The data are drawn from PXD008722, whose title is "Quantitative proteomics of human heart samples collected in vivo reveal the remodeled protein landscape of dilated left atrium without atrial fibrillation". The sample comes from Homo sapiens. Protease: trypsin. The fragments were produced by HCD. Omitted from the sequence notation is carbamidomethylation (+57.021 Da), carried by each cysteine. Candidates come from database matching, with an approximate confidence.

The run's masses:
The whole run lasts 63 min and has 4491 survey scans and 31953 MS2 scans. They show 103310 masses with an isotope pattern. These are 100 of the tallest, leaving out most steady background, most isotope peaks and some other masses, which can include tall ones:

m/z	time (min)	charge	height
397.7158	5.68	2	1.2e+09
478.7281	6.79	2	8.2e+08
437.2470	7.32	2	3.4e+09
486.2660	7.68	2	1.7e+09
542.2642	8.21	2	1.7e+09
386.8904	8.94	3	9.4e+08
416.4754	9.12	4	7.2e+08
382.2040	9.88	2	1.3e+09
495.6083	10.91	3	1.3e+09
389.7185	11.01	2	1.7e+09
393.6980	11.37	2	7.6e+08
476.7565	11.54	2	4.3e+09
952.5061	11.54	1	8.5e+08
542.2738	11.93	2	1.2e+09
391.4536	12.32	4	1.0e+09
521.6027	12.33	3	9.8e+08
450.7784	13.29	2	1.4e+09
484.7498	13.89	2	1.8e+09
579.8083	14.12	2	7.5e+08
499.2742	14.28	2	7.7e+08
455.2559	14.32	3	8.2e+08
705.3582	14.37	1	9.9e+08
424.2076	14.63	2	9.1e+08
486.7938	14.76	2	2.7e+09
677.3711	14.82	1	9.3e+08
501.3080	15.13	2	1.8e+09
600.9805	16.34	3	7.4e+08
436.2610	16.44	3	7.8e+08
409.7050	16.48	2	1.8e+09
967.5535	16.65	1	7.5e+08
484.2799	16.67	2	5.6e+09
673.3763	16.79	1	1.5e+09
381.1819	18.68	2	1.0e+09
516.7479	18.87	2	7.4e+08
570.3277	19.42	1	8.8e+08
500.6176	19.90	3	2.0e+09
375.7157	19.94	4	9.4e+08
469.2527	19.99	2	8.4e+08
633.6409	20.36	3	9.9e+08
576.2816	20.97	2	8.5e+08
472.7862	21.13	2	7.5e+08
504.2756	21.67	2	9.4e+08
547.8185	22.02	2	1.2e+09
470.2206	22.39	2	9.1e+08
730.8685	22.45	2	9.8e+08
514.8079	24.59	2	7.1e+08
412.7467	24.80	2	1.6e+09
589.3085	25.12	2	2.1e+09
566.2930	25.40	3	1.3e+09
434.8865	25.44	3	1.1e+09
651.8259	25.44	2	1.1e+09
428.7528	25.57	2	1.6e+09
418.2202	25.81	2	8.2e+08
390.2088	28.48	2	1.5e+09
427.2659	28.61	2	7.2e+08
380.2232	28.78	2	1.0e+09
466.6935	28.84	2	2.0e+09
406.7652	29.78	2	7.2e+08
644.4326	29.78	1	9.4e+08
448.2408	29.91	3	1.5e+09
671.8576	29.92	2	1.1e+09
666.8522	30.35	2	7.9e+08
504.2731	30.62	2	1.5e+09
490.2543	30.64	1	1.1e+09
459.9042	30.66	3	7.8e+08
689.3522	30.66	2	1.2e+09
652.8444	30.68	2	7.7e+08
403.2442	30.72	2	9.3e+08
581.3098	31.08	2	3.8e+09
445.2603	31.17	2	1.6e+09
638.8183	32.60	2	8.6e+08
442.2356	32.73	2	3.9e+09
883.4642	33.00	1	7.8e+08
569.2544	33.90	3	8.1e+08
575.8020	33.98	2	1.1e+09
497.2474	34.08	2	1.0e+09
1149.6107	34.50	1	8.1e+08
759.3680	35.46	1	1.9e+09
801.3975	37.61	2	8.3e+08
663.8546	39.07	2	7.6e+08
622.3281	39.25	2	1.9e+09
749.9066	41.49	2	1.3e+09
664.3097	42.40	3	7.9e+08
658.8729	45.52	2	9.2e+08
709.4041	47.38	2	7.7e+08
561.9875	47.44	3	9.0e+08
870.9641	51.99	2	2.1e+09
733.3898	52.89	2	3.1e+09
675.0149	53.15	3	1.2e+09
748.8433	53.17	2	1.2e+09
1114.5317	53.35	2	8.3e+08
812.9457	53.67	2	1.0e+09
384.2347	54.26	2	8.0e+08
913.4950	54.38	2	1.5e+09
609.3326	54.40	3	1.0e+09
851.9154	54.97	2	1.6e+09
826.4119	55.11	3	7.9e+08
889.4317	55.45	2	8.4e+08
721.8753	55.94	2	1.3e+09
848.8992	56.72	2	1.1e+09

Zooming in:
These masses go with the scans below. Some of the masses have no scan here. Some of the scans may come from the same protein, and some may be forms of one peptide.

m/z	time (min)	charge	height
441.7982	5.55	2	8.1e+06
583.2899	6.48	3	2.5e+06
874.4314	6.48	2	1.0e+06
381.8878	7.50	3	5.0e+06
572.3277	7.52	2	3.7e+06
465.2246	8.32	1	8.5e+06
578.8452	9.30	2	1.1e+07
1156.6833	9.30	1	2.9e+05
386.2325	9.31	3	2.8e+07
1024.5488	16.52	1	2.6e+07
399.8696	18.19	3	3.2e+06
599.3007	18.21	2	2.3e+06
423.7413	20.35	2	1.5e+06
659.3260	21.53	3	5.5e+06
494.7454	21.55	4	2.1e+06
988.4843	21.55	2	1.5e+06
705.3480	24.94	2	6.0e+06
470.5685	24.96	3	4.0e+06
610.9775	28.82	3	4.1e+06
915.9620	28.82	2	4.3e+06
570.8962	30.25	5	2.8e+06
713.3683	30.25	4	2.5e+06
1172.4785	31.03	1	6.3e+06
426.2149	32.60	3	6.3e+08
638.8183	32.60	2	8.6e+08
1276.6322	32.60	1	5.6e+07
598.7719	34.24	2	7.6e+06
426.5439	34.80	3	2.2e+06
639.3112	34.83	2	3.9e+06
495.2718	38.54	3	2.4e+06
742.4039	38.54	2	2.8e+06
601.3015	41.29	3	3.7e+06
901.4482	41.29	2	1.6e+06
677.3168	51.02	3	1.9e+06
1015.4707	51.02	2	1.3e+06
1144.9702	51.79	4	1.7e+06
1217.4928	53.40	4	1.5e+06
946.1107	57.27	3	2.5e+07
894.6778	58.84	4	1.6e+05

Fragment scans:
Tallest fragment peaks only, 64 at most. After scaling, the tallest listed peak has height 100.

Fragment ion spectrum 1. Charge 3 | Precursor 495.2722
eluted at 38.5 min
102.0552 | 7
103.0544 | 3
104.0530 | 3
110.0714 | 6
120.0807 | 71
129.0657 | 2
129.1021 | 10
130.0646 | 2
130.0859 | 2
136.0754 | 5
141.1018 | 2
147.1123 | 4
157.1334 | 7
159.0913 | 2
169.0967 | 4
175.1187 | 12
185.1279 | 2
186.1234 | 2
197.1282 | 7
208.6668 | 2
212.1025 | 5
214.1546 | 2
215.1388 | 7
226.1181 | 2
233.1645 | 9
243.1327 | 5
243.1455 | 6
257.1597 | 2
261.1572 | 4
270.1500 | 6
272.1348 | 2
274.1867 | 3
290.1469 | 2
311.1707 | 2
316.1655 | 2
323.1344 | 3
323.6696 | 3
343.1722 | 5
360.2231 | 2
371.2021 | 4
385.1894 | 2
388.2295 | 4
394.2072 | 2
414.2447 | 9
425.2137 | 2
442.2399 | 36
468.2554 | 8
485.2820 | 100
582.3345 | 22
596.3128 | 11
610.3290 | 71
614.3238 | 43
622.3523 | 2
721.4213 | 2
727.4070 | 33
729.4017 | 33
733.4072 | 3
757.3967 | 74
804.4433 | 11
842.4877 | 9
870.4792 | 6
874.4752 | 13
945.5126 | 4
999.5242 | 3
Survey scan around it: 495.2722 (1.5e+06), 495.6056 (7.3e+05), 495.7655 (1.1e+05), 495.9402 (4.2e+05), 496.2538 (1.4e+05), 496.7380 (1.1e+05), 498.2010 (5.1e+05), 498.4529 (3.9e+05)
Ions assigned: 485.2820 = y_4+, 757.3967 = b_7+, 610.3290 = b_6+, 120.0807 = immonium F, 614.3238 = y_5+, 442.2399 = b_4+, 727.4070 = y_6+, 729.4017 = a_7+, 582.3345 = a_6+, 874.4752 = y_7+, 175.1187 = y_1+, 596.3128 = y_5-H2O+, 233.1645 = FI-CO internal, 414.2447 = a_4+, 842.4877 = a_8+, 468.2554 = y_4-NH3+, 102.0552 = immonium E, 197.1282 = VP internal, 215.1388 = IE-CO internal, 243.1455 = y_4++, 870.4792 = b_8+, 270.1500 = b_5++, 343.1722 = b_3+, 212.1025 = PN internal, 243.1327 = IE internal, 261.1572 = FI internal, 371.2021 = y_3-NH3+, 945.5126 = y_8+, 388.2295 = y_3+, 169.0967 = PA internal, 999.5242 = b_9+, 274.1867 = y_2+, 141.1018 = PA-CO internal, 311.1707 = PNV internal, 272.1348 = b_2+, 425.2137 = b_4-NH3+, 316.1655 = PAF internal, 257.1597 = y_2-NH3+
Sequence: RDAVPAFIEPNVR
Match confidence: firm
Could also be: -

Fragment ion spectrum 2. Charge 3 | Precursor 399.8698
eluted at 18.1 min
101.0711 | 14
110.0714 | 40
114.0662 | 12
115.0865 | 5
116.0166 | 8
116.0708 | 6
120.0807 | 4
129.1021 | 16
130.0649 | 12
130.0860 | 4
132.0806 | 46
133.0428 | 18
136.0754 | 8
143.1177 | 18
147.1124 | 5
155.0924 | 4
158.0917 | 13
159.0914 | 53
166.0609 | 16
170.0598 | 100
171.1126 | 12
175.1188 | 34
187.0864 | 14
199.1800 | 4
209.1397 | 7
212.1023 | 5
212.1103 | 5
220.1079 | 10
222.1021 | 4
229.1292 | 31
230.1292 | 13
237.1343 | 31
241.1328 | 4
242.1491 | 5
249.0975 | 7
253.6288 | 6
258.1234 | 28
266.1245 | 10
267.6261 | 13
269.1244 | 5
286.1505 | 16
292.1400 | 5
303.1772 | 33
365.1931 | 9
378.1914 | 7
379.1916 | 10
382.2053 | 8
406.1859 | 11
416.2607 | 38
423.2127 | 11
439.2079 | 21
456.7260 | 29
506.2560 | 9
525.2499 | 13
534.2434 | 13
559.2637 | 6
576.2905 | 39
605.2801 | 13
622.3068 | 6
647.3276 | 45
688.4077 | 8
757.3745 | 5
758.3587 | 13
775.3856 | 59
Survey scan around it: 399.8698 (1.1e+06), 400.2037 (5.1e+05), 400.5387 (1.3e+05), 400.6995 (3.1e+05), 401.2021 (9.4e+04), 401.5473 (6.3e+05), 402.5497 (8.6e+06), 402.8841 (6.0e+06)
Ions assigned: 775.3856 = y_6+, 159.0914 = immonium W, 647.3276 = y_5+, 110.0714 = immonium H, 576.2905 = y_4+, 416.2607 = y_3+, 175.1188 = y_1+, 303.1772 = y_2+, 237.1343 = VH internal, 456.7260 = y_7++, 439.2079 = b_7-H2O++, 133.0428 = immonium C(cam), 286.1505 = b_2+, 101.0711 = immonium Q, 534.2434 = b_4-NH3+, 158.0917 = y_1-NH3+, 758.3587 = y_6-NH3+, 605.2801 = b_5-NH3+, 267.6261 = b_4-NH3++, 423.2127 = b_3+, 266.1245 = HQ internal, 365.1931 = VHQ internal, 506.2560 = y_8++, 209.1397 = VH-CO internal, 559.2637 = y_4-NH3+, 622.3068 = b_5+, 242.1491 = LQ internal, 212.1103 = b_3++
Sequence: WVHQACLQR
Match confidence: firm
Could also be: -

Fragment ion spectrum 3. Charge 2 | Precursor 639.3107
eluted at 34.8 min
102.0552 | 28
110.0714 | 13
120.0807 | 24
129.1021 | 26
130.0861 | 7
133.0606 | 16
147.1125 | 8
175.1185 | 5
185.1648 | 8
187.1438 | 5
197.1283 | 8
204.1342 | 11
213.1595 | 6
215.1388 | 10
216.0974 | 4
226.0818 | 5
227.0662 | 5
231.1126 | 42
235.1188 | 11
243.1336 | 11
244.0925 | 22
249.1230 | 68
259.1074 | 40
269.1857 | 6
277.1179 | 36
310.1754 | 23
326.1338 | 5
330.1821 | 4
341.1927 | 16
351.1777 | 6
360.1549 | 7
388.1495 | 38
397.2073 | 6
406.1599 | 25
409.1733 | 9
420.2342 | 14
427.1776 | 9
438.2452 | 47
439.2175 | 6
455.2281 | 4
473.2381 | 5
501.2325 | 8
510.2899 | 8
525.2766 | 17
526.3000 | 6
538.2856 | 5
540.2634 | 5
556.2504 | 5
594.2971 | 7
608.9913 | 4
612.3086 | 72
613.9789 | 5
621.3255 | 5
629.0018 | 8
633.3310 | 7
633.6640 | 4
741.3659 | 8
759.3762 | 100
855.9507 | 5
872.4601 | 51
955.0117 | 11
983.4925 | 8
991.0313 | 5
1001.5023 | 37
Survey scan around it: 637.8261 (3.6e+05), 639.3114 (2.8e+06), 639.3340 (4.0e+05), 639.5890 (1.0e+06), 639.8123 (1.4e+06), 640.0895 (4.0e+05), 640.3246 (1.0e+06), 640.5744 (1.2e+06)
Ions assigned: 759.3762 = y_7+, 612.3086 = y_6+, 249.1230 = a_2+, 872.4601 = y_8+, 438.2452 = y_4+, 259.1074 = b_2-H2O+, 388.1495 = b_3-H2O+, 1001.5023 = y_9+, 277.1179 = b_2+, 102.0552 = a_1+, 129.1021 = y_1-H2O+, 406.1599 = b_3+, 120.0807 = immonium F, 525.2766 = y_5+, 341.1927 = y_3+, 420.2342 = y_4-H2O+, 110.0714 = immonium H, 204.1342 = y_2+, 235.1188 = PH internal, 243.1336 = Q(deam)L internal, 215.1388 = Q(deam)L-CO internal, 501.2325 = b_4-H2O+, 983.4925 = y_9-H2O+, 741.3659 = y_7-H2O+, 147.1125 = y_1+, 130.0861 = y_1-NH3+, 594.2971 = y_6-H2O+
Sequence: EFQ(deam)LFSSPHGK
Match confidence: firm
Could also be: -

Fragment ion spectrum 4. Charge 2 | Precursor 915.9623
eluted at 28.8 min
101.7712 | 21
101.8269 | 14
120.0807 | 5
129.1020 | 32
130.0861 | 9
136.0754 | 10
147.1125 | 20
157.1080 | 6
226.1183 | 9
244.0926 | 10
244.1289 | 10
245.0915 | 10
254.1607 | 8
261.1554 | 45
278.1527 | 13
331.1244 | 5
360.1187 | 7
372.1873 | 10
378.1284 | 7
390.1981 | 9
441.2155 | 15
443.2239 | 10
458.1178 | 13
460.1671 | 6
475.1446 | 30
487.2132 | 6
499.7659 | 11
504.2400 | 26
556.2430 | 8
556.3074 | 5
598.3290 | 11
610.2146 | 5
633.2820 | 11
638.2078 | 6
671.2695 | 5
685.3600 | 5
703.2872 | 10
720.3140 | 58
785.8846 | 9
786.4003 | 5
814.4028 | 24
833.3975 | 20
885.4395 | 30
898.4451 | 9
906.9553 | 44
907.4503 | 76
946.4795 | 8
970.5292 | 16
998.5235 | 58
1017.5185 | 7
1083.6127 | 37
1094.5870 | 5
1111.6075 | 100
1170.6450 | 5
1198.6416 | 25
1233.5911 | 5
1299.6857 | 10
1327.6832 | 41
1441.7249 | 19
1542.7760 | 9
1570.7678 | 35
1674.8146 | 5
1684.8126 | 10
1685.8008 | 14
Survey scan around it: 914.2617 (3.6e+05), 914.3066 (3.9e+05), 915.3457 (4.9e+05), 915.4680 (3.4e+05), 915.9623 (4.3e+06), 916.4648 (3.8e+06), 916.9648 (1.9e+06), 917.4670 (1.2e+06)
Ions assigned: 1111.6075 = b_11+, 907.4503 = prec-NH3++, 998.5235 = b_10+, 720.3140 = y_6+, 261.1554 = y_2+, 906.9553 = prec-H2O++, 1327.6832 = b_13+, 1083.6127 = a_11+, 1570.7678 = b_15+, 129.1020 = y_1-H2O+, 885.4395 = b_9+, 504.2400 = y_4+, 1198.6416 = b_12+, 814.4028 = b_8+, 147.1125 = y_1+, 833.3975 = y_7+, 1441.7249 = b_14+, 970.5292 = a_10+, 499.7659 = b_10++, 598.3290 = b_6+, 633.2820 = y_5+, 244.0926 = EN internal, 443.2239 = b_9++, 244.1289 = y_2-NH3+, 1684.8126 = b_16+, 372.1873 = y_3-H2O+, 1299.6857 = a_13+, 703.2872 = y_6-NH3+, 785.8846 = b_15++, 390.1981 = y_3+, 1542.7760 = a_15+, 130.0861 = y_1-NH3+, 946.4795 = y_8+, 254.1607 = b_2+, 1017.5185 = y_9+, 460.1671 = SENE internal, 487.2132 = y_4-NH3+, 331.1244 = SEN internal, 685.3600 = b_7+, 556.3074 = b_11++, 1233.5911 = y_11+, 1094.5870 = b_11-NH3+, 1674.8146 = y_16+, 1170.6450 = a_12+
Sequence: RPSSGISEALISENENK
Match confidence: firm
Could also be: -

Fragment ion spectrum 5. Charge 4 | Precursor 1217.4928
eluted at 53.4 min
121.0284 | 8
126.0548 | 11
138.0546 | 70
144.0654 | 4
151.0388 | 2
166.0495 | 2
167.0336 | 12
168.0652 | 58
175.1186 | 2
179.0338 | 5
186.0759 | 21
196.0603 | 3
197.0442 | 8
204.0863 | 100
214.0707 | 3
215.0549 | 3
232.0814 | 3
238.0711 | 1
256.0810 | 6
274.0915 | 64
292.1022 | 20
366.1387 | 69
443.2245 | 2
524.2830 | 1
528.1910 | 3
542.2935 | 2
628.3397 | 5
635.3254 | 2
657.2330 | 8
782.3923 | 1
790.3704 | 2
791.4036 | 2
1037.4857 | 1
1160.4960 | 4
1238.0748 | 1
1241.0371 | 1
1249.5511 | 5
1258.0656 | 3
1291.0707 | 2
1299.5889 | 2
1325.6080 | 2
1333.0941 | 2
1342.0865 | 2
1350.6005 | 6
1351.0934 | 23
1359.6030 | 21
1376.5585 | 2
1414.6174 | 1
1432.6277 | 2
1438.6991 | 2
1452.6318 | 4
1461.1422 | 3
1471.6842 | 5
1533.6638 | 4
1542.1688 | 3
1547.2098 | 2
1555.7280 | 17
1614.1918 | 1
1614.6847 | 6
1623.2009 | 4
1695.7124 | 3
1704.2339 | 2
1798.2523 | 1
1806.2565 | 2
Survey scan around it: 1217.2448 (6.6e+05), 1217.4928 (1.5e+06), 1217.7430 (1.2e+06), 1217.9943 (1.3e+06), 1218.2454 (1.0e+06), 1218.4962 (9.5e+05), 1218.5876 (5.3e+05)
Ions assigned: no assignments
Sequence: not identified

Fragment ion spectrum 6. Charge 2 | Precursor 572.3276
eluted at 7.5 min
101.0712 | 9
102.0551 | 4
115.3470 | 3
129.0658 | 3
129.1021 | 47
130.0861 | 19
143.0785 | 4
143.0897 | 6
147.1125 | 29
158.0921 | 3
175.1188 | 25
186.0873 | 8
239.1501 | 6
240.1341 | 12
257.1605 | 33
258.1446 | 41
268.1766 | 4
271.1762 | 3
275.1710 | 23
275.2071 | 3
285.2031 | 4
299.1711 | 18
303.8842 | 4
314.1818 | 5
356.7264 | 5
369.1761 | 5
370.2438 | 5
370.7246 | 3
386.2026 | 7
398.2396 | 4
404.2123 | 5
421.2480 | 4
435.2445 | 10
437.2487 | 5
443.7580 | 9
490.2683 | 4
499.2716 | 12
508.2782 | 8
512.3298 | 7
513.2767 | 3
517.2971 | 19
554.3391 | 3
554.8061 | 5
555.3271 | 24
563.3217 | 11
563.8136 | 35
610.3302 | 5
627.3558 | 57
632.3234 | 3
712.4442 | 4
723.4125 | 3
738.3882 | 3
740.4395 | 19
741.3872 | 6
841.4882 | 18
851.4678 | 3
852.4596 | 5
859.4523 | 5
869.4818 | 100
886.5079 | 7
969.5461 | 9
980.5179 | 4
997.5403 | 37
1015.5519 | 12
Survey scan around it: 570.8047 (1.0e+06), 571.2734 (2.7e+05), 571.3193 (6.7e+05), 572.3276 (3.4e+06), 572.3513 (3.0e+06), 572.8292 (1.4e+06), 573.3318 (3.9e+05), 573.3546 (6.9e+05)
Ions assigned: 869.4818 = b_7+, 627.3558 = b_5+, 129.1021 = y_1-H2O+, 258.1446 = y_2-NH3+, 997.5403 = b_8+, 563.8136 = prec-NH3++, 257.1605 = y_2-H2O+, 147.1125 = y_1+, 275.1710 = y_2+, 517.2971 = y_4+, 740.4395 = b_6+, 130.0861 = y_1-NH3+, 841.4882 = a_7+, 499.2716 = b_8++, 1015.5519 = y_8+, 563.3217 = prec-H2O++, 435.2445 = b_7++, 969.5461 = a_8+, 101.0712 = immonium Q, 508.2782 = y_8++, 512.3298 = b_4+, 386.2026 = y_3-H2O+, 852.4596 = b_7-NH3+, 610.3302 = b_5-NH3+, 404.2123 = y_3+, 859.4523 = y_7+, 314.1818 = b_5++, 712.4442 = a_6+, 102.0551 = immonium E, 490.2683 = b_8-H2O++, 285.2031 = b_2+, 268.1766 = b_2-NH3+, 980.5179 = b_8-NH3+, 370.7246 = b_6++, 723.4125 = b_6-NH3+, 632.3234 = y_5+, 851.4678 = b_7-H2O+
Sequence: KRVQDLEQK
Match confidence: firm
Could also be: -

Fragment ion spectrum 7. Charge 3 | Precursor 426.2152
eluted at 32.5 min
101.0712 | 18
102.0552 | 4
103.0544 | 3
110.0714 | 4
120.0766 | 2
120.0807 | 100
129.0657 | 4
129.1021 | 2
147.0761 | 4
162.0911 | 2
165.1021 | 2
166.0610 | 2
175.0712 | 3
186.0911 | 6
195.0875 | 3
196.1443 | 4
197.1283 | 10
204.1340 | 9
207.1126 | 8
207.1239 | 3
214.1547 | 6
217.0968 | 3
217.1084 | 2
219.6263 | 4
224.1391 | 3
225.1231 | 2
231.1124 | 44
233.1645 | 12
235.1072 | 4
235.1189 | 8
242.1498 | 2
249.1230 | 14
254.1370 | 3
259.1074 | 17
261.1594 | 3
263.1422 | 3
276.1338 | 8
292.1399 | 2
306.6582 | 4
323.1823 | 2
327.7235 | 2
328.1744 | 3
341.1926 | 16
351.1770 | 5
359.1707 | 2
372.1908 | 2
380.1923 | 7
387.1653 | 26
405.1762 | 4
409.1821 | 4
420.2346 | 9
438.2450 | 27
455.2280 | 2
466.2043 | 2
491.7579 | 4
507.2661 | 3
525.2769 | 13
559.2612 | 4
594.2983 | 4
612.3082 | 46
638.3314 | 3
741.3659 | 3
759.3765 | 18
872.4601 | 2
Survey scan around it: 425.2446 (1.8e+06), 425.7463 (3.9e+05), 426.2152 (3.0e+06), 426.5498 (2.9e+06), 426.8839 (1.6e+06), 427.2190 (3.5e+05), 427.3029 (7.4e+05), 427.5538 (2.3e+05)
Compared with scan 3, this peptide measures about 0.98 Da lighter. The peaks in common include that scan's y_2+, y_3+, y_4+, y_5+, y_6+, y_7+ and y_8+. Moved by the same mass: scan 3's b_3+ to 405.1762.
Ions assigned: 120.0807 = immonium F, 612.3082 = y_6+, 438.2450 = y_4+, 387.1653 = b_3-H2O+, 759.3765 = y_7+, 101.0712 = immonium Q, 259.1074 = b_2-H2O+, 341.1926 = y_3+, 249.1230 = a_2+, 525.2769 = y_5+, 233.1645 = LF-CO internal, 420.2346 = y_4-H2O+, 204.1340 = y_2+, 235.1189 = PH internal, 207.1126 = FS-CO internal, 276.1338 = FQ internal, 380.1923 = y_7++, 214.1547 = QL-CO internal, 147.0761 = SS-CO internal, 219.6263 = y_4++, 491.7579 = y_9-H2O++, 594.2983 = y_6-H2O+, 409.1821 = SSPH internal, 306.6582 = y_6++, 110.0714 = immonium H, 405.1762 = b_3+, 235.1072 = FS internal, 102.0552 = a_1+, 195.0875 = HG internal, 207.1239 = PH-CO internal, 175.0712 = SS internal, 261.1594 = LF internal, 263.1422 = y_5++, 507.2661 = y_5-H2O+, 254.1370 = y_5-H2O++, 741.3659 = y_7-H2O+, 217.0968 = FS-H2O internal, 872.4601 = y_8+, 129.1021 = y_1-H2O+, 323.1823 = y_3-H2O+, 242.1498 = QL internal, 292.1399 = PHG internal
Sequence: EFQLFSSPHGK
Match confidence: firm
Could also be: -

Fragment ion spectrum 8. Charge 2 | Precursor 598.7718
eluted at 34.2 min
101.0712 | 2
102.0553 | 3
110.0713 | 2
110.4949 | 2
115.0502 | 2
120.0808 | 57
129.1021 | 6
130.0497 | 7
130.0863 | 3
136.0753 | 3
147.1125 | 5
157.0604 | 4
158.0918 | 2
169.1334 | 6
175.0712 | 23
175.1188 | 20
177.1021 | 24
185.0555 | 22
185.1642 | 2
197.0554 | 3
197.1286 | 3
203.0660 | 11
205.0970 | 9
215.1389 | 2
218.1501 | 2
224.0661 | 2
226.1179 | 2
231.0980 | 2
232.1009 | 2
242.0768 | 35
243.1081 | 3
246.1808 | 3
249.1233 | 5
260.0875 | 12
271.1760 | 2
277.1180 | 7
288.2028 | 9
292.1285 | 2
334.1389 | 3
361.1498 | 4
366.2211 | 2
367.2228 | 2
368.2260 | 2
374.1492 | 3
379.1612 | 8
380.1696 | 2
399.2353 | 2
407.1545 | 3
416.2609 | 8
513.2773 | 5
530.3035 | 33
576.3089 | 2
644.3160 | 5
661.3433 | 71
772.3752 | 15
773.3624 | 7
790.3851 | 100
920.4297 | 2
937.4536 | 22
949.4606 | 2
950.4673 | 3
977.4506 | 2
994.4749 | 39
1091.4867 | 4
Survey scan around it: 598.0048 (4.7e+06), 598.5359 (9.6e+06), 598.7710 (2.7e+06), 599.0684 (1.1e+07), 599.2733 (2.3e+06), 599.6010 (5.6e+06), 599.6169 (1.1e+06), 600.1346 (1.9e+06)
Ions assigned: 790.3851 = y_6+, 661.3433 = y_5+, 120.0808 = immonium F, 994.4749 = y_8+, 242.0768 = b_3-H2O+, 530.3035 = y_4+, 177.1021 = GF-CO internal, 175.0712 = a_2+, 937.4536 = y_7+, 185.0555 = b_2-H2O+, 175.1188 = y_1+, 260.0875 = b_3+, 203.0660 = b_2+, 288.2028 = y_2+, 205.0970 = GF internal, 379.1612 = a_4+, 416.2609 = y_3+, 277.1180 = FQ(deam) internal, 773.3624 = y_6-NH3+, 249.1233 = FQ(deam)-CO internal, 513.2773 = y_4-NH3+, 644.3160 = y_5-NH3+, 374.1492 = MNQ internal, 334.1389 = GFQ(deam) internal, 407.1545 = b_4+, 243.1081 = NQ internal, 977.4506 = y_8-NH3+, 158.0918 = y_1-NH3+, 101.0712 = immonium Q, 399.2353 = y_3-NH3+, 292.1285 = SGF internal, 271.1760 = y_2-NH3+, 920.4297 = y_7-NH3+
Sequence: DSGFQ(deam)MNQLR
Match confidence: firm
Could also be: -

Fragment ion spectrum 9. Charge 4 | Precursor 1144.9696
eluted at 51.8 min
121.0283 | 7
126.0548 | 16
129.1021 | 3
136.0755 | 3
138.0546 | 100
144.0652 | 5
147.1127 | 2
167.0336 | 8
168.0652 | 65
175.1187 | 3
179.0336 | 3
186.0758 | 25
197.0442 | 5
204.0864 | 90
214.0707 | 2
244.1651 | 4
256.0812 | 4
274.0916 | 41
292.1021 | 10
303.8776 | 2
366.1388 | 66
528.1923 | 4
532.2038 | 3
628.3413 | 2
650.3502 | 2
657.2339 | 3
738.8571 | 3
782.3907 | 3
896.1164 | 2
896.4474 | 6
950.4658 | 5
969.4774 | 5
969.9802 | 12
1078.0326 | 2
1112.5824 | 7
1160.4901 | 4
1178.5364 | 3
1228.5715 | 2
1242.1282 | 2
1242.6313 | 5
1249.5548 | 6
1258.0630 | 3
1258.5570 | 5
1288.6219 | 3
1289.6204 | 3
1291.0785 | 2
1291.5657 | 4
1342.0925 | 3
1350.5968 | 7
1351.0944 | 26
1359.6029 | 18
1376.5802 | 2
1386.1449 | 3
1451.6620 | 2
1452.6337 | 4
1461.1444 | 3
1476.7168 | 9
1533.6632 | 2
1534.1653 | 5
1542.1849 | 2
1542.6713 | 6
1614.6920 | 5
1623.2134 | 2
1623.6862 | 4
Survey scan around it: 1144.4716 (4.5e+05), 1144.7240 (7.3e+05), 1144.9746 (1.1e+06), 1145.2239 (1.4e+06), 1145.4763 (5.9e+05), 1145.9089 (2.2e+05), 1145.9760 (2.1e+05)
Ions assigned: no assignments
Sequence: unknown

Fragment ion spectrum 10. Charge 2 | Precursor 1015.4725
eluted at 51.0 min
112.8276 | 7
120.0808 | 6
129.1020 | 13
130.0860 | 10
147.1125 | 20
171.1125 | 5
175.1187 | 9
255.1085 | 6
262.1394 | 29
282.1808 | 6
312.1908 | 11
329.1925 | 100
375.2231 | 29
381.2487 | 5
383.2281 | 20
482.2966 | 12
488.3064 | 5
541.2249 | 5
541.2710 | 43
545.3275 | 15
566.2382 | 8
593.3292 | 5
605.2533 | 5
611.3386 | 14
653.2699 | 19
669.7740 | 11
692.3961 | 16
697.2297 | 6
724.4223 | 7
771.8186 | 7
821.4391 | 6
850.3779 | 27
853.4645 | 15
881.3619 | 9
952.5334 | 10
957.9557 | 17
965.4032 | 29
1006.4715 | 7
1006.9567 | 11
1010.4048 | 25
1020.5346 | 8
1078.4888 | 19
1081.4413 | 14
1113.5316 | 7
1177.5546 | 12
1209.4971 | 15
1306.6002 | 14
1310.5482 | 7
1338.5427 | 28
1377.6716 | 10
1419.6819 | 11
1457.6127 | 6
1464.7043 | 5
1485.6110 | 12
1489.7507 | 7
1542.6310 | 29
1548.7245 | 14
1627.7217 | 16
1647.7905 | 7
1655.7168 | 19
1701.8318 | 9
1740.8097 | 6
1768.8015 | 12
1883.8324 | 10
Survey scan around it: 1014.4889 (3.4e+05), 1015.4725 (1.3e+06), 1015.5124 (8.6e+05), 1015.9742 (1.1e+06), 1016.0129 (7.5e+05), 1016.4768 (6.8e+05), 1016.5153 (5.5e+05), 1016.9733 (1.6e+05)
Ions assigned: 375.2231 = y_3+, 1542.6310 = b_13+, 262.1394 = y_2+, 1338.5427 = b_11+, 1010.4048 = b_8+, 147.1125 = y_1+, 653.2699 = b_5+, 1655.7168 = b_14+, 957.9557 = y_16++, 692.3961 = y_6+, 1627.7217 = a_14+, 545.3275 = y_5+, 1209.4971 = b_10+, 1081.4413 = b_9+, 129.1020 = y_1-H2O+, 1768.8015 = b_15+, 1485.6110 = b_12+, 1006.9567 = prec-NH3++, 669.7740 = b_11++, 1377.6716 = y_12+, 130.0860 = y_1-NH3+, 1883.8324 = b_16+, 881.3619 = b_7+, 566.2382 = b_4+, 1020.5346 = y_9+, 1006.4715 = prec-H2O++, 1310.5482 = a_11+, 771.8186 = b_13++, 120.0808 = immonium F, 821.4391 = y_7+, 1740.8097 = a_15+, 1457.6127 = a_12+, 255.1085 = b_2-NH3+, 171.1125 = GI internal, 1464.7043 = y_13+, 488.3064 = y_4+, 605.2533 = b_10++, 541.2249 = b_9++
Sequence: DRYMSPMEAQEFGILDK
Match confidence: firm
Could also be: -

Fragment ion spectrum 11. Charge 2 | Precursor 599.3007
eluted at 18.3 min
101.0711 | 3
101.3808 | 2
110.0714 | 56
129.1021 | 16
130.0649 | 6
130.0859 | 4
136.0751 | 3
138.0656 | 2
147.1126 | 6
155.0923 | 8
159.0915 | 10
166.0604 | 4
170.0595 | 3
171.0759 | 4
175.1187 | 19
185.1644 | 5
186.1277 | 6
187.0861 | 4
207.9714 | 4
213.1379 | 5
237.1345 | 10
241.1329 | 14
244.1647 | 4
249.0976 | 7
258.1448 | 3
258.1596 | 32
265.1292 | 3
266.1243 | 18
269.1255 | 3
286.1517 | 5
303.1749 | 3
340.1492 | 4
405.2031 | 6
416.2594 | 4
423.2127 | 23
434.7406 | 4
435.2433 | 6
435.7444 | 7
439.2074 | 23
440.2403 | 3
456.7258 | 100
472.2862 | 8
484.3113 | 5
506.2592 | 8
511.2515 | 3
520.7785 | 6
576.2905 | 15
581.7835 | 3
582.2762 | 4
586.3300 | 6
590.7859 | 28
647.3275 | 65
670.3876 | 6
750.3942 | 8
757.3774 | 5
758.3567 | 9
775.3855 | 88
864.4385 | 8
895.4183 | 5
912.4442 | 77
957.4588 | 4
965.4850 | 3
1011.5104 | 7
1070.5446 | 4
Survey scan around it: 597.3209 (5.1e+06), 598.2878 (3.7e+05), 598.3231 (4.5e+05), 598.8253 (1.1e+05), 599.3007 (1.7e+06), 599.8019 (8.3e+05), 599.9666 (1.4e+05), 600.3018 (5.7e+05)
Same neutral mass as scan 2, in a different charge state and at about the same time. Shared peaks include scan 2's y_1+, y_2+, y_3+, y_4+, y_5+, y_6+, y_7++ and y_8++.
Ions assigned: 456.7258 = y_7++, 775.3855 = y_6+, 912.4442 = y_7+, 647.3275 = y_5+, 110.0714 = immonium H, 258.1596 = a_2+, 590.7859 = prec-NH3++, 423.2127 = b_3+, 439.2074 = b_7-H2O++, 175.1187 = y_1+, 266.1243 = HQ internal, 576.2905 = y_4+, 159.0915 = immonium W, 237.1345 = VH internal, 758.3567 = y_6-NH3+, 506.2592 = y_8++, 1011.5104 = y_8+, 405.2031 = b_3-H2O+, 895.4183 = b_7+, 286.1517 = b_2+, 416.2594 = y_3+, 101.0711 = immonium Q, 303.1749 = y_2+
Sequence: WVHQACLQR
Match confidence: firm
Could also be: -

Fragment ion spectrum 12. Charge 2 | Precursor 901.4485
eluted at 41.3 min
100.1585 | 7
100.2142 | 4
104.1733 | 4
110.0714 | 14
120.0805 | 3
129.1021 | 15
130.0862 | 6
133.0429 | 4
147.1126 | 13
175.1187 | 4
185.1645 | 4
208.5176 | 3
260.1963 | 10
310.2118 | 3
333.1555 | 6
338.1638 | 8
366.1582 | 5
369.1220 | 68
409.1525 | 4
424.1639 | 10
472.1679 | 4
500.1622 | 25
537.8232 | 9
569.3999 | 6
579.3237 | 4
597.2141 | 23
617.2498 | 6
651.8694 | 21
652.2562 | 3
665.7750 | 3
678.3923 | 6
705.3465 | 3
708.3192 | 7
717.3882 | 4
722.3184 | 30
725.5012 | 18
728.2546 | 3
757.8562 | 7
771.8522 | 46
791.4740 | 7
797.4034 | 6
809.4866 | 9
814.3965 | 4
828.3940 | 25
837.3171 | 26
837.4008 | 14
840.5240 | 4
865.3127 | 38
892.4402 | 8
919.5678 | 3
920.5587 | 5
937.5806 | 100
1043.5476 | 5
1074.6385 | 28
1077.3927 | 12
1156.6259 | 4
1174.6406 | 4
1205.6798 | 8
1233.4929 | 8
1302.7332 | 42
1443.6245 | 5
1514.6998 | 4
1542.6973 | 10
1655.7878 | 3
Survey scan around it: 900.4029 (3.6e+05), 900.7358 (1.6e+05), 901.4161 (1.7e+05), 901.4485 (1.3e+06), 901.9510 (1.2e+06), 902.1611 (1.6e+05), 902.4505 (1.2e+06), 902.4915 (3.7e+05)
Ions assigned: 937.5806 = y_8+, 369.1220 = b_3+, 771.8522 = b_13++, 1302.7332 = y_11+, 865.3127 = b_7+, 722.3184 = b_12++, 1074.6385 = y_9+, 837.3171 = a_7+, 828.3940 = b_14++, 500.1622 = b_4+, 597.2141 = b_5+, 651.8694 = y_11++, 725.5012 = y_6+, 129.1021 = y_1-H2O+, 110.0714 = immonium H, 147.1126 = y_1+, 1077.3927 = b_9+, 260.1963 = y_2+, 1542.6973 = b_13+, 537.8232 = y_9++, 1233.4929 = b_10+, 1205.6798 = y_10+, 892.4402 = prec-H2O++, 130.0862 = y_1-NH3+, 569.3999 = y_5+, 678.3923 = PDRPLV internal, 617.2498 = b_10++, 797.4034 = y_13++, 366.1582 = PMH internal, 1443.6245 = b_12+, 920.5587 = y_8-NH3+, 1514.6998 = a_13+, 472.1679 = a_4+, 579.3237 = PDRPL internal, 133.0429 = immonium C(cam), 840.5240 = y_7+, 717.3882 = y_12++, 728.2546 = b_6+, 1655.7878 = b_14+, 919.5678 = y_8-H2O+, 310.2118 = PLV internal, 665.7750 = b_11++
Sequence: (pyro)-QPCMPMHPDRPLVIK
Match confidence: firm
Could also be: -

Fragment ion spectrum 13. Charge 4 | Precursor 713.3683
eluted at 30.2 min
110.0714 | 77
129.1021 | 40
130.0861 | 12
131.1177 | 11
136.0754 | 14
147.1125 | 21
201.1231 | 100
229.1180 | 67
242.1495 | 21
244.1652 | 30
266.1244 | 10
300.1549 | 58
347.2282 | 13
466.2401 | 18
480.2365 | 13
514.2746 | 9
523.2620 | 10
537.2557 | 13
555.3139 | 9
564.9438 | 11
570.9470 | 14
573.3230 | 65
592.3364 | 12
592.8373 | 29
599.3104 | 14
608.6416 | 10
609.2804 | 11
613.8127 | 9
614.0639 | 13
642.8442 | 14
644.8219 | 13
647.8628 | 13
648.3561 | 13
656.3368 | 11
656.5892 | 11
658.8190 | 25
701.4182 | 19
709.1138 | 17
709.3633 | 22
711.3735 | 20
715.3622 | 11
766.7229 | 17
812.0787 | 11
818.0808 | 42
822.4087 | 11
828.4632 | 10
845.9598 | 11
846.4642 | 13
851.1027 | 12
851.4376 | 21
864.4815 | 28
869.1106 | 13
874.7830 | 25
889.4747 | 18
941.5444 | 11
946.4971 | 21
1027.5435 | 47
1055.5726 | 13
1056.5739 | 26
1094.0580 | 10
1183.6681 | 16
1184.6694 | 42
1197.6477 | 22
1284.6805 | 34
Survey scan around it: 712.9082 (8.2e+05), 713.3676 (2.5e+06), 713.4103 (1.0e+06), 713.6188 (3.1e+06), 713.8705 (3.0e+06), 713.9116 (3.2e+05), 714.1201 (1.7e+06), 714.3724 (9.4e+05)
Ions assigned: 201.1231 = a_2+, 110.0714 = immonium H, 229.1180 = b_2+, 573.3230 = y_5+, 300.1549 = b_3+, 1027.5435 = y_8+, 818.0808 = y_22+++, 129.1021 = y_1-H2O+, 1284.6805 = y_11+, 864.4815 = y_7+, 658.8190 = b_13++, 874.7830 = y_24+++, 1197.6477 = y_10+, 709.3633 = prec-NH3++++ M+1, 851.4376 = y_23+++ M+1, 946.4971 = y_17++, 147.1125 = y_1+, 711.3735 = y_12++, 701.4182 = y_6+, 889.4747 = y_16++, 466.2401 = VHQT internal, 709.1138 = prec-NH3++++, 642.8442 = y_11++, 570.9470 = b_17+++, 136.0754 = immonium Y, 846.4642 = y_7-H2O+, 537.2557 = b_10++, 347.2282 = y_3+, 480.2365 = b_9++, 130.0861 = y_1-NH3+, 851.1027 = y_23+++, 845.9598 = y_15++, 656.3368 = y_24++++, 822.4087 = b_8+, 609.2804 = b_12++, 656.5892 = y_24++++ M+1, 715.3622 = b_14++, 266.1244 = HQ internal, 1094.0580 = y_20++, 608.6416 = b_18+++, 555.3139 = y_5-H2O+, 514.2746 = y_8++
Sequence: DLAVHQTGHNSGVIHSGIYYKPESLK
Match confidence: firm
Could also be: -

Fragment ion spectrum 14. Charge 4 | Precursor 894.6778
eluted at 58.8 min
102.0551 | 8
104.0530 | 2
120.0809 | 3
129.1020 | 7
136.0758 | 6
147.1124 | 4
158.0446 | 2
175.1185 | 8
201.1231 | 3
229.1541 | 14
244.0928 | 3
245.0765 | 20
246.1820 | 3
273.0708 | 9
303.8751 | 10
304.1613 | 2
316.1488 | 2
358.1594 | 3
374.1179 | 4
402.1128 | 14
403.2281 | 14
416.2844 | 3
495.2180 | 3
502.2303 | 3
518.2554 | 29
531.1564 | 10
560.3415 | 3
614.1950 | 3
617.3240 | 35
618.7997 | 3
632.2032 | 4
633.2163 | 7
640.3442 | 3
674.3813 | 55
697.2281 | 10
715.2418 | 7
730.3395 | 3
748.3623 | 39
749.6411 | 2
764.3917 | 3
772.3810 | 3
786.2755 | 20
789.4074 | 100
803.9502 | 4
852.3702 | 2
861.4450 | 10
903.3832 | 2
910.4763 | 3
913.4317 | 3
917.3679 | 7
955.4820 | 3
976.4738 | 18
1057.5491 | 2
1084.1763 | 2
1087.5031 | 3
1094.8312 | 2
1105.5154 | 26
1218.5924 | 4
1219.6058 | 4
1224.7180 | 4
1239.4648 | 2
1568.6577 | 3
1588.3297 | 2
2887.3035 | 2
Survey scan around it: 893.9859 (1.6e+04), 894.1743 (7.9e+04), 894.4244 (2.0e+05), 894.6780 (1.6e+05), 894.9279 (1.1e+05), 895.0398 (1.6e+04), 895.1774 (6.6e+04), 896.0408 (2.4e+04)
Ions assigned: no assignments
Sequence: not identified

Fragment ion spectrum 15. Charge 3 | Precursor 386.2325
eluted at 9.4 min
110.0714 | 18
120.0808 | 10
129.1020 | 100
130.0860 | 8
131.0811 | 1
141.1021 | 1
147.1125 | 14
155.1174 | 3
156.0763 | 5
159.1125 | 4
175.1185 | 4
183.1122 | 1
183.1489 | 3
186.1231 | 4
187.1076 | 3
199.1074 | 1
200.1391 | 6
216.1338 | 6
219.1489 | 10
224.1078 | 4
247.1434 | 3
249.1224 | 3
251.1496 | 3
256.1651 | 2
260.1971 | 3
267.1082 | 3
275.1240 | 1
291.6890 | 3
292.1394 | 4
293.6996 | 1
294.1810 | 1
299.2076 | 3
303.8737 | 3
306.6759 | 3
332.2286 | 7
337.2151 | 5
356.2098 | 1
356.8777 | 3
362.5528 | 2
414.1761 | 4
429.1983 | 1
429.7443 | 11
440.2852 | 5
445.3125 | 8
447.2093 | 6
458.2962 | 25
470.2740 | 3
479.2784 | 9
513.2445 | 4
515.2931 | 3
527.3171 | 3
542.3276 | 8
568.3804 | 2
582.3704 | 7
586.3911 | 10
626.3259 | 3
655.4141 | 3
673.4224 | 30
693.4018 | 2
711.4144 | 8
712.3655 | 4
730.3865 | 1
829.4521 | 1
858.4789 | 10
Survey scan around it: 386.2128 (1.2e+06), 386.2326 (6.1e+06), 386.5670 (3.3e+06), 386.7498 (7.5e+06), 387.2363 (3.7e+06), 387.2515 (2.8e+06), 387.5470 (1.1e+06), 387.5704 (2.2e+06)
Ions assigned: 129.1020 = y_1-H2O+, 110.0714 = immonium H, 147.1125 = y_1+, 429.7443 = y_7++, 120.0808 = immonium F, 858.4789 = y_7+, 479.2784 = y_8++, 130.0860 = y_1-NH3+, 445.3125 = y_4+, 711.4144 = y_6+, 332.2286 = y_3+, 582.3704 = y_5+, 200.1391 = b_2+, 513.2445 = VFEH internal, 414.1761 = FEH internal, 299.2076 = b_3+, 470.2740 = y_8-H2O++, 291.6890 = y_5++, 693.4018 = y_6-H2O+, 362.5528 = y_9+++, 356.2098 = y_6++, 183.1122 = b_2-NH3+, 141.1021 = b_3-H2O++
Sequence: AKVFEHIGKK
Match confidence: firm
Could also be: -

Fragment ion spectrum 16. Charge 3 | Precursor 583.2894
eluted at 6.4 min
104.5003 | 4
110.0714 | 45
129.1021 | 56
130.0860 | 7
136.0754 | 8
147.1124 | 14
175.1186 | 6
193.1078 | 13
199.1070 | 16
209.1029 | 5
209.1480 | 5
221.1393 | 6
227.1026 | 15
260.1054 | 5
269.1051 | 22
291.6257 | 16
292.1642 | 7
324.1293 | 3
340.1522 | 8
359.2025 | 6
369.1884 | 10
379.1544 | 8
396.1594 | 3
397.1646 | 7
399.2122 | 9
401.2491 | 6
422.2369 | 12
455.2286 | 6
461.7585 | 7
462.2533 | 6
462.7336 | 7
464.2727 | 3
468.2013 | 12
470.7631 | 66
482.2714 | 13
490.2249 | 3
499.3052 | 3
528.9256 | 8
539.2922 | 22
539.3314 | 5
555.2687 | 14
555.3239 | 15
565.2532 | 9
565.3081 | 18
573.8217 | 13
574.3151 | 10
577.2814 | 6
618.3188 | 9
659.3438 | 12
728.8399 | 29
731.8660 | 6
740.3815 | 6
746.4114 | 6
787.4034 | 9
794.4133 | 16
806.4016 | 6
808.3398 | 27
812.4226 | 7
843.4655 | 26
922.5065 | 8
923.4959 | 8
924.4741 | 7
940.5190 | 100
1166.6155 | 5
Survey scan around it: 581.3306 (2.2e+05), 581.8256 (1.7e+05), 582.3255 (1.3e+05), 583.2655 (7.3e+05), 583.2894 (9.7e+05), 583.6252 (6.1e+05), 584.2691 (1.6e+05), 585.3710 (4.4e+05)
Ions assigned: 940.5190 = y_8+, 470.7631 = y_8++, 129.1021 = y_1-H2O+, 110.0714 = immonium H, 808.3398 = b_7+, 843.4655 = y_7+, 269.1051 = b_2+, 291.6257 = b_5++, 199.1070 = PE-CO internal, 227.1026 = PE internal, 147.1124 = y_1+, 422.2369 = y_7++, 468.2013 = b_4+, 618.3188 = y_5+, 923.4959 = y_8-NH3+, 379.1544 = b_3-H2O+, 340.1522 = b_6++, 922.5065 = y_8-H2O+, 461.7585 = y_8-H2O++, 130.0860 = y_1-NH3+, 397.1646 = b_3+, 462.2533 = y_8-NH3++, 731.8660 = y_13-NH3++, 577.2814 = prec-H2O+++, 746.4114 = y_6+, 740.3815 = y_13++, 260.1054 = MQ internal, 1166.6155 = y_10+, 396.1594 = b_7-NH3++, 490.2249 = y_4+
Sequence: HMQANPEPPKKNNDK
Match confidence: firm
Could also be: -

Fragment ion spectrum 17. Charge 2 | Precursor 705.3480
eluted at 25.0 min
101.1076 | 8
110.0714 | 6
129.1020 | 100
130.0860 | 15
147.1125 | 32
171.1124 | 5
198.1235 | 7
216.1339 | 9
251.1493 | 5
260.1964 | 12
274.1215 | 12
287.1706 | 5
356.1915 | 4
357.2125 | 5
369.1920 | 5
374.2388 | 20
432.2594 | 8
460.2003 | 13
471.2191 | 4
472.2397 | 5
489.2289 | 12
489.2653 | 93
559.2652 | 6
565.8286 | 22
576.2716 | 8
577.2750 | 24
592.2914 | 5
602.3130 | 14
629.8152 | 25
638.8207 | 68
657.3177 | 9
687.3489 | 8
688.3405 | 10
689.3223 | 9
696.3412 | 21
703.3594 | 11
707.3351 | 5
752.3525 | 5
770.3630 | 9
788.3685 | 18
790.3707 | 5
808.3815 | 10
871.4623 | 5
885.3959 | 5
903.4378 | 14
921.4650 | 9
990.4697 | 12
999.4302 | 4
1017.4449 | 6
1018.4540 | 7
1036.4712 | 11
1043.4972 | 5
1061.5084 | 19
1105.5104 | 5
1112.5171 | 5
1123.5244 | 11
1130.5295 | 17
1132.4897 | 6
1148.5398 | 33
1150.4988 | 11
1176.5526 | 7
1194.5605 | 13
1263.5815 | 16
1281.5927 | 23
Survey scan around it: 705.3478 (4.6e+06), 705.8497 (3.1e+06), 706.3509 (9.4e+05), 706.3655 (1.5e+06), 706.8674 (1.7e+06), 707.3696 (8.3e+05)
Ions assigned: 129.1020 = y_1-H2O+, 489.2653 = y_4+, 147.1125 = y_1+, 1281.5927 = y_11+, 696.3412 = prec-H2O++, 374.2388 = y_3+, 1263.5815 = b_11+, 130.0860 = y_1-NH3+, 602.3130 = b_6+, 1194.5605 = y_10+, 260.1964 = y_2+, 489.2289 = b_5+, 1123.5244 = y_9+, 1150.4988 = b_10+, 703.3594 = b_7+, 808.3815 = y_6+, 216.1339 = b_2+, 921.4650 = y_7+, 689.3223 = y_5-H2O+, 101.1076 = a_1+, 198.1235 = b_2-H2O+, 1018.4540 = b_9-H2O+, 1176.5526 = y_10-H2O+, 1132.4897 = b_10-H2O+, 1105.5104 = y_9-H2O+, 287.1706 = b_3+, 472.2397 = y_4-NH3+, 790.3707 = y_6-H2O+, 357.2125 = y_3-NH3+, 707.3351 = y_5+, 356.1915 = b_4-H2O+, 471.2191 = b_5-H2O+
Sequence: KSASDLTW(diox)DNLK
Match confidence: good
Could also be: -

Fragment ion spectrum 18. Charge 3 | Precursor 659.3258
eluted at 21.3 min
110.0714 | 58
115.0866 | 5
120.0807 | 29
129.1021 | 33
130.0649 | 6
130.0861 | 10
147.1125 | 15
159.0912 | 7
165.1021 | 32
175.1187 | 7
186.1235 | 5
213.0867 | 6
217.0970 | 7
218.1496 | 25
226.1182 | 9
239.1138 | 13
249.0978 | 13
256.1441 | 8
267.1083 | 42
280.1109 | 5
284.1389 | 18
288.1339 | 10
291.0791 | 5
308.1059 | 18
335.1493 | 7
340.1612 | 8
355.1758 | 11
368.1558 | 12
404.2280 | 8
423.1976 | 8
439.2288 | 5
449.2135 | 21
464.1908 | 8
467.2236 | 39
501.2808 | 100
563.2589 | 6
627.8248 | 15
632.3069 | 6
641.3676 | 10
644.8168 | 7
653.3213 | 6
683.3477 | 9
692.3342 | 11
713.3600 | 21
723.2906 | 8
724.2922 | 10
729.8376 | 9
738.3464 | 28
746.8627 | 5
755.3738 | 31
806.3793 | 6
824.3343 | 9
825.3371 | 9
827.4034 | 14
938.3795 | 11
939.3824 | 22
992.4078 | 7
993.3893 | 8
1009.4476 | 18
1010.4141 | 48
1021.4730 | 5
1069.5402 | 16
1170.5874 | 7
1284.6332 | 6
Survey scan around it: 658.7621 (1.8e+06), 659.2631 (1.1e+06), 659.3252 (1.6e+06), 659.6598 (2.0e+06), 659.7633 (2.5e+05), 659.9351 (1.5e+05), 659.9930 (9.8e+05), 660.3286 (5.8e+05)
Ions assigned: 501.2808 = y_4+, 110.0714 = immonium H, 267.1083 = b_2+, 467.2236 = b_4+, 129.1021 = y_1-H2O+, 755.3738 = y_14++, 738.3464 = b_14++, 218.1496 = y_2+, 449.2135 = b_4-H2O+, 713.3600 = y_6+, 284.1389 = PW internal, 1069.5402 = y_10+, 147.1125 = y_1+, 827.4034 = y_7+, 249.0978 = b_2-H2O+, 239.1138 = a_2+, 368.1558 = b_3+, 692.3342 = b_6+, 355.1758 = PWA internal, 130.0861 = y_1-NH3+, 226.1182 = PQ internal, 729.8376 = b_14-NH3++, 256.1441 = PW-CO internal, 340.1612 = a_3+, 404.2280 = y_3+, 1170.5874 = y_11+, 159.0912 = immonium W, 806.3793 = b_7+, 632.3069 = b_12++, 213.0867 = PD internal, 653.3213 = prec-H2O+++, 1284.6332 = y_12+, 186.1235 = GK internal, 439.2288 = a_4+, 1021.4730 = b_10+, 746.8627 = y_14-NH3++
Sequence: HQ(deam)TVPQNTGGKNPDPWAK
Match confidence: firm
Could also be: -

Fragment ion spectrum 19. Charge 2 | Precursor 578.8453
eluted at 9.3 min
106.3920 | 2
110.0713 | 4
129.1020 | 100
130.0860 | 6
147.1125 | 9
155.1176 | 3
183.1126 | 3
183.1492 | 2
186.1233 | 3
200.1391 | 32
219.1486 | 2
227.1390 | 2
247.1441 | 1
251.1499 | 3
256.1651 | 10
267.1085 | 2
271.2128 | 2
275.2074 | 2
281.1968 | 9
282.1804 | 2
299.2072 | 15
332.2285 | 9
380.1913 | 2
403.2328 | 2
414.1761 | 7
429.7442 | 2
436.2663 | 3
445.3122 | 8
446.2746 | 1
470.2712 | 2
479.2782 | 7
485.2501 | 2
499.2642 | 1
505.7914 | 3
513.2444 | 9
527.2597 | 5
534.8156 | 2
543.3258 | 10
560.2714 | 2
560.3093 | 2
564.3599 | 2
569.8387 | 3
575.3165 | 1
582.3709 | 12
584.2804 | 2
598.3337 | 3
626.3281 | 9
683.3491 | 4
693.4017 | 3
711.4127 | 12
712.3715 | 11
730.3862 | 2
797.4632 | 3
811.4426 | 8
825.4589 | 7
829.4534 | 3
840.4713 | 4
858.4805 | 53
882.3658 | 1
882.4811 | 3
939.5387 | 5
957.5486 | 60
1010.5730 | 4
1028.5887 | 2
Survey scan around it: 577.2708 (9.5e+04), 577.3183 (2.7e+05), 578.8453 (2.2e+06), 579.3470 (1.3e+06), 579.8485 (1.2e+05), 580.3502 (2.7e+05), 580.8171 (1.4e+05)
Same neutral mass as scan 15, at another charge and at about the same time. The peaks in common include scan 15's y_1+, y_3+, y_4+, y_5+, y_6+, y_7+, y_7++ and y_8++.
Ions assigned: 129.1020 = y_1-H2O+, 957.5486 = y_8+, 858.4805 = y_7+, 200.1391 = b_2+, 299.2072 = b_3+, 582.3709 = y_5+, 711.4127 = y_6+, 712.3715 = b_6+, 543.3258 = y_9++, 147.1125 = y_1+, 332.2285 = y_3+, 281.1968 = b_3-H2O+, 513.2444 = VFEH internal, 445.3122 = y_4+, 479.2782 = y_8++, 825.4589 = b_7+, 414.1761 = FEH internal, 130.0860 = y_1-NH3+, 939.5387 = y_8-H2O+, 527.2597 = FEHI internal, 110.0713 = immonium H, 1010.5730 = b_9+, 840.4713 = y_7-H2O+, 251.1499 = HI internal, 183.1126 = b_2-NH3+, 186.1233 = GK internal, 436.2663 = HIGK internal, 882.4811 = b_8+, 797.4632 = a_7+, 693.4017 = y_6-H2O+, 505.7914 = b_9++, 569.8387 = prec-H2O++, 282.1804 = b_3-NH3+, 275.2074 = y_2+, 267.1085 = EH internal, 380.1913 = EHI internal, 534.8156 = y_9-NH3++, 429.7442 = y_7++, 219.1486 = VF-CO internal, 271.2128 = a_3+, 470.2712 = y_8-H2O++, 575.3165 = b_5+, 247.1441 = VF internal, 446.2746 = b_4+
Sequence: AKVFEHIGKK
Match confidence: firm
Could also be: -

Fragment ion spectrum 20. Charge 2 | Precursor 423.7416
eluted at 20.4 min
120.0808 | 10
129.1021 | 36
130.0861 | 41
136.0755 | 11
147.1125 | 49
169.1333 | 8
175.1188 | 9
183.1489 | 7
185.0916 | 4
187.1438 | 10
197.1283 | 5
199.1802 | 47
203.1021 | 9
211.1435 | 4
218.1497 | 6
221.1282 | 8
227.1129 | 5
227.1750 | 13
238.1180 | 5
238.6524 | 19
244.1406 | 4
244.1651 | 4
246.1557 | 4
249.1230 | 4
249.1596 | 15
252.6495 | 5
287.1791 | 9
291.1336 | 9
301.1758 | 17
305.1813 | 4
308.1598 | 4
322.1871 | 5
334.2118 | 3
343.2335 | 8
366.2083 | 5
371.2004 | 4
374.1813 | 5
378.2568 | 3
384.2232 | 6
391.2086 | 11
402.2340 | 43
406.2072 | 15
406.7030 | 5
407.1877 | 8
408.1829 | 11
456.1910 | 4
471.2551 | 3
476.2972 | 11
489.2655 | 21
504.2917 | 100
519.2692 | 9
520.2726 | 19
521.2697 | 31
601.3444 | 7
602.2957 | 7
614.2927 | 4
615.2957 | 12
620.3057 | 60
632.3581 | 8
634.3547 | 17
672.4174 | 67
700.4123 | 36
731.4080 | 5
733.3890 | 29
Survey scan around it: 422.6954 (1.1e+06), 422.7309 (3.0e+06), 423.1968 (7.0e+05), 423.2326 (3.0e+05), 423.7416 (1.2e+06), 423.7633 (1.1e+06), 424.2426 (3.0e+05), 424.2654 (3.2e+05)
Ions assigned: 620.3057 = y_6+, 147.1125 = y_1+, 199.1802 = a_2+, 402.2340 = y_4+, 130.0861 = y_1-NH3+, 129.1021 = y_1-H2O+, 733.3890 = y_7+, 489.2655 = y_5+, 227.1750 = b_2+, 602.2957 = y_6-H2O+, 218.1497 = y_2+, 384.2232 = y_4-H2O+, 305.1813 = y_3+, 471.2551 = y_5-H2O+
Sequence: ILMSPSAK
Match confidence: firm
Could also be: -
Probable co-eluting peptide: SRFLPVK (2+, m/z 423.76): 244.1406 = b_2+, 343.2335 = y_3+, 391.2086 = b_3+, 504.2917 = b_4+, 601.3444 = b_5+, 700.4123 = b_6+

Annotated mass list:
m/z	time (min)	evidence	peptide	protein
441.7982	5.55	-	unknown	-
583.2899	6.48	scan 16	HMQANPEPPKKNNDK	RSU1
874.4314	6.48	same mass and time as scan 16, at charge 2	HMQANPEPPKKNNDK	RSU1
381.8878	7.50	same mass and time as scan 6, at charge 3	KRVQDLEQK	STAT3
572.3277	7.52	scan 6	KRVQDLEQK	STAT3
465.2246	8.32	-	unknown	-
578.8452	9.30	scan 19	AKVFEHIGKK	CAT
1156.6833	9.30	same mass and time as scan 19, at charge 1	AKVFEHIGKK	CAT
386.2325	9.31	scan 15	AKVFEHIGKK	CAT
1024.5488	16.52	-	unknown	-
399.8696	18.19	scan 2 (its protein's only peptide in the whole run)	WVHQACLQR	MARCHF5 (rests on one peptide)
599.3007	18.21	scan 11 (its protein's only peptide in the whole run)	WVHQACLQR	MARCHF5 (rests on one peptide)
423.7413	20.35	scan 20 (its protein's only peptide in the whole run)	ILMSPSAK	INPP5A (rests on one peptide)
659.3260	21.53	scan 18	HQ(deam)TVPQNTGGKNPDPWAK	TF
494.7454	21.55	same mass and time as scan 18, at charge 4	HQ(deam)TVPQNTGGKNPDPWAK	TF
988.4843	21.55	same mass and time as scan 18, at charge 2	HQ(deam)TVPQNTGGKNPDPWAK	TF
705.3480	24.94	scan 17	KSASDLTW(diox)DNLK	TF
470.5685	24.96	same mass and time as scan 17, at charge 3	KSASDLTW(diox)DNLK	TF
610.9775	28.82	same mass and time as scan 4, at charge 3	RPSSGISEALISENENK	SYNPO2
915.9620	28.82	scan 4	RPSSGISEALISENENK	SYNPO2
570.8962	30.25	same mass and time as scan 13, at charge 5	DLAVHQTGHNSGVIHSGIYYKPESLK	L2HGDH
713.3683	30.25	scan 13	DLAVHQTGHNSGVIHSGIYYKPESLK	L2HGDH
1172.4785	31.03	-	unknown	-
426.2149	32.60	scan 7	EFQLFSSPHGK	TF
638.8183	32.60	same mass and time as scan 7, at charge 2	EFQLFSSPHGK	TF
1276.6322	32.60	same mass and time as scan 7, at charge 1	EFQLFSSPHGK	TF
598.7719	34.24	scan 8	DSGFQ(deam)MNQLR	TF
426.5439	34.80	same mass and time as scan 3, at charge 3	EFQ(deam)LFSSPHGK	TF
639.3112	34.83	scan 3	EFQ(deam)LFSSPHGK	TF
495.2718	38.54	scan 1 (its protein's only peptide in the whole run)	RDAVPAFIEPNVR	SFXN4 (rests on one peptide)
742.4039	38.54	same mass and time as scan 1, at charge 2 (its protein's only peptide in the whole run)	RDAVPAFIEPNVR	SFXN4 (rests on one peptide)
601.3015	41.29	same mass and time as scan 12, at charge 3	(pyro)-QPCMPMHPDRPLVIK	STAT3
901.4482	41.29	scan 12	(pyro)-QPCMPMHPDRPLVIK	STAT3
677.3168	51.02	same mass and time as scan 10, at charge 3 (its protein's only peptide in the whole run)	DRYMSPMEAQEFGILDK	CLPP (rests on one peptide)
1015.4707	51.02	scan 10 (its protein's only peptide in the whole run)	DRYMSPMEAQEFGILDK	CLPP (rests on one peptide)
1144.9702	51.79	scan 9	unknown	-
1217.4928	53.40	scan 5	unknown	-
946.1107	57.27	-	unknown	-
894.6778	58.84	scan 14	unknown	-

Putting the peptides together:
- Scans 3, 7, 8, 17 and 18: 4 peptides of Serotransferrin (TF, P02787). These scans cover residues 123-132, 300-310, 453-464 and 554-571 of its 698 residues.
- Scans 6 and 12: 2 peptides of Signal transducer and activator of transcription 3 (STAT3, P40763). These scans cover residues 153-161 and 326-340 of its 770 residues.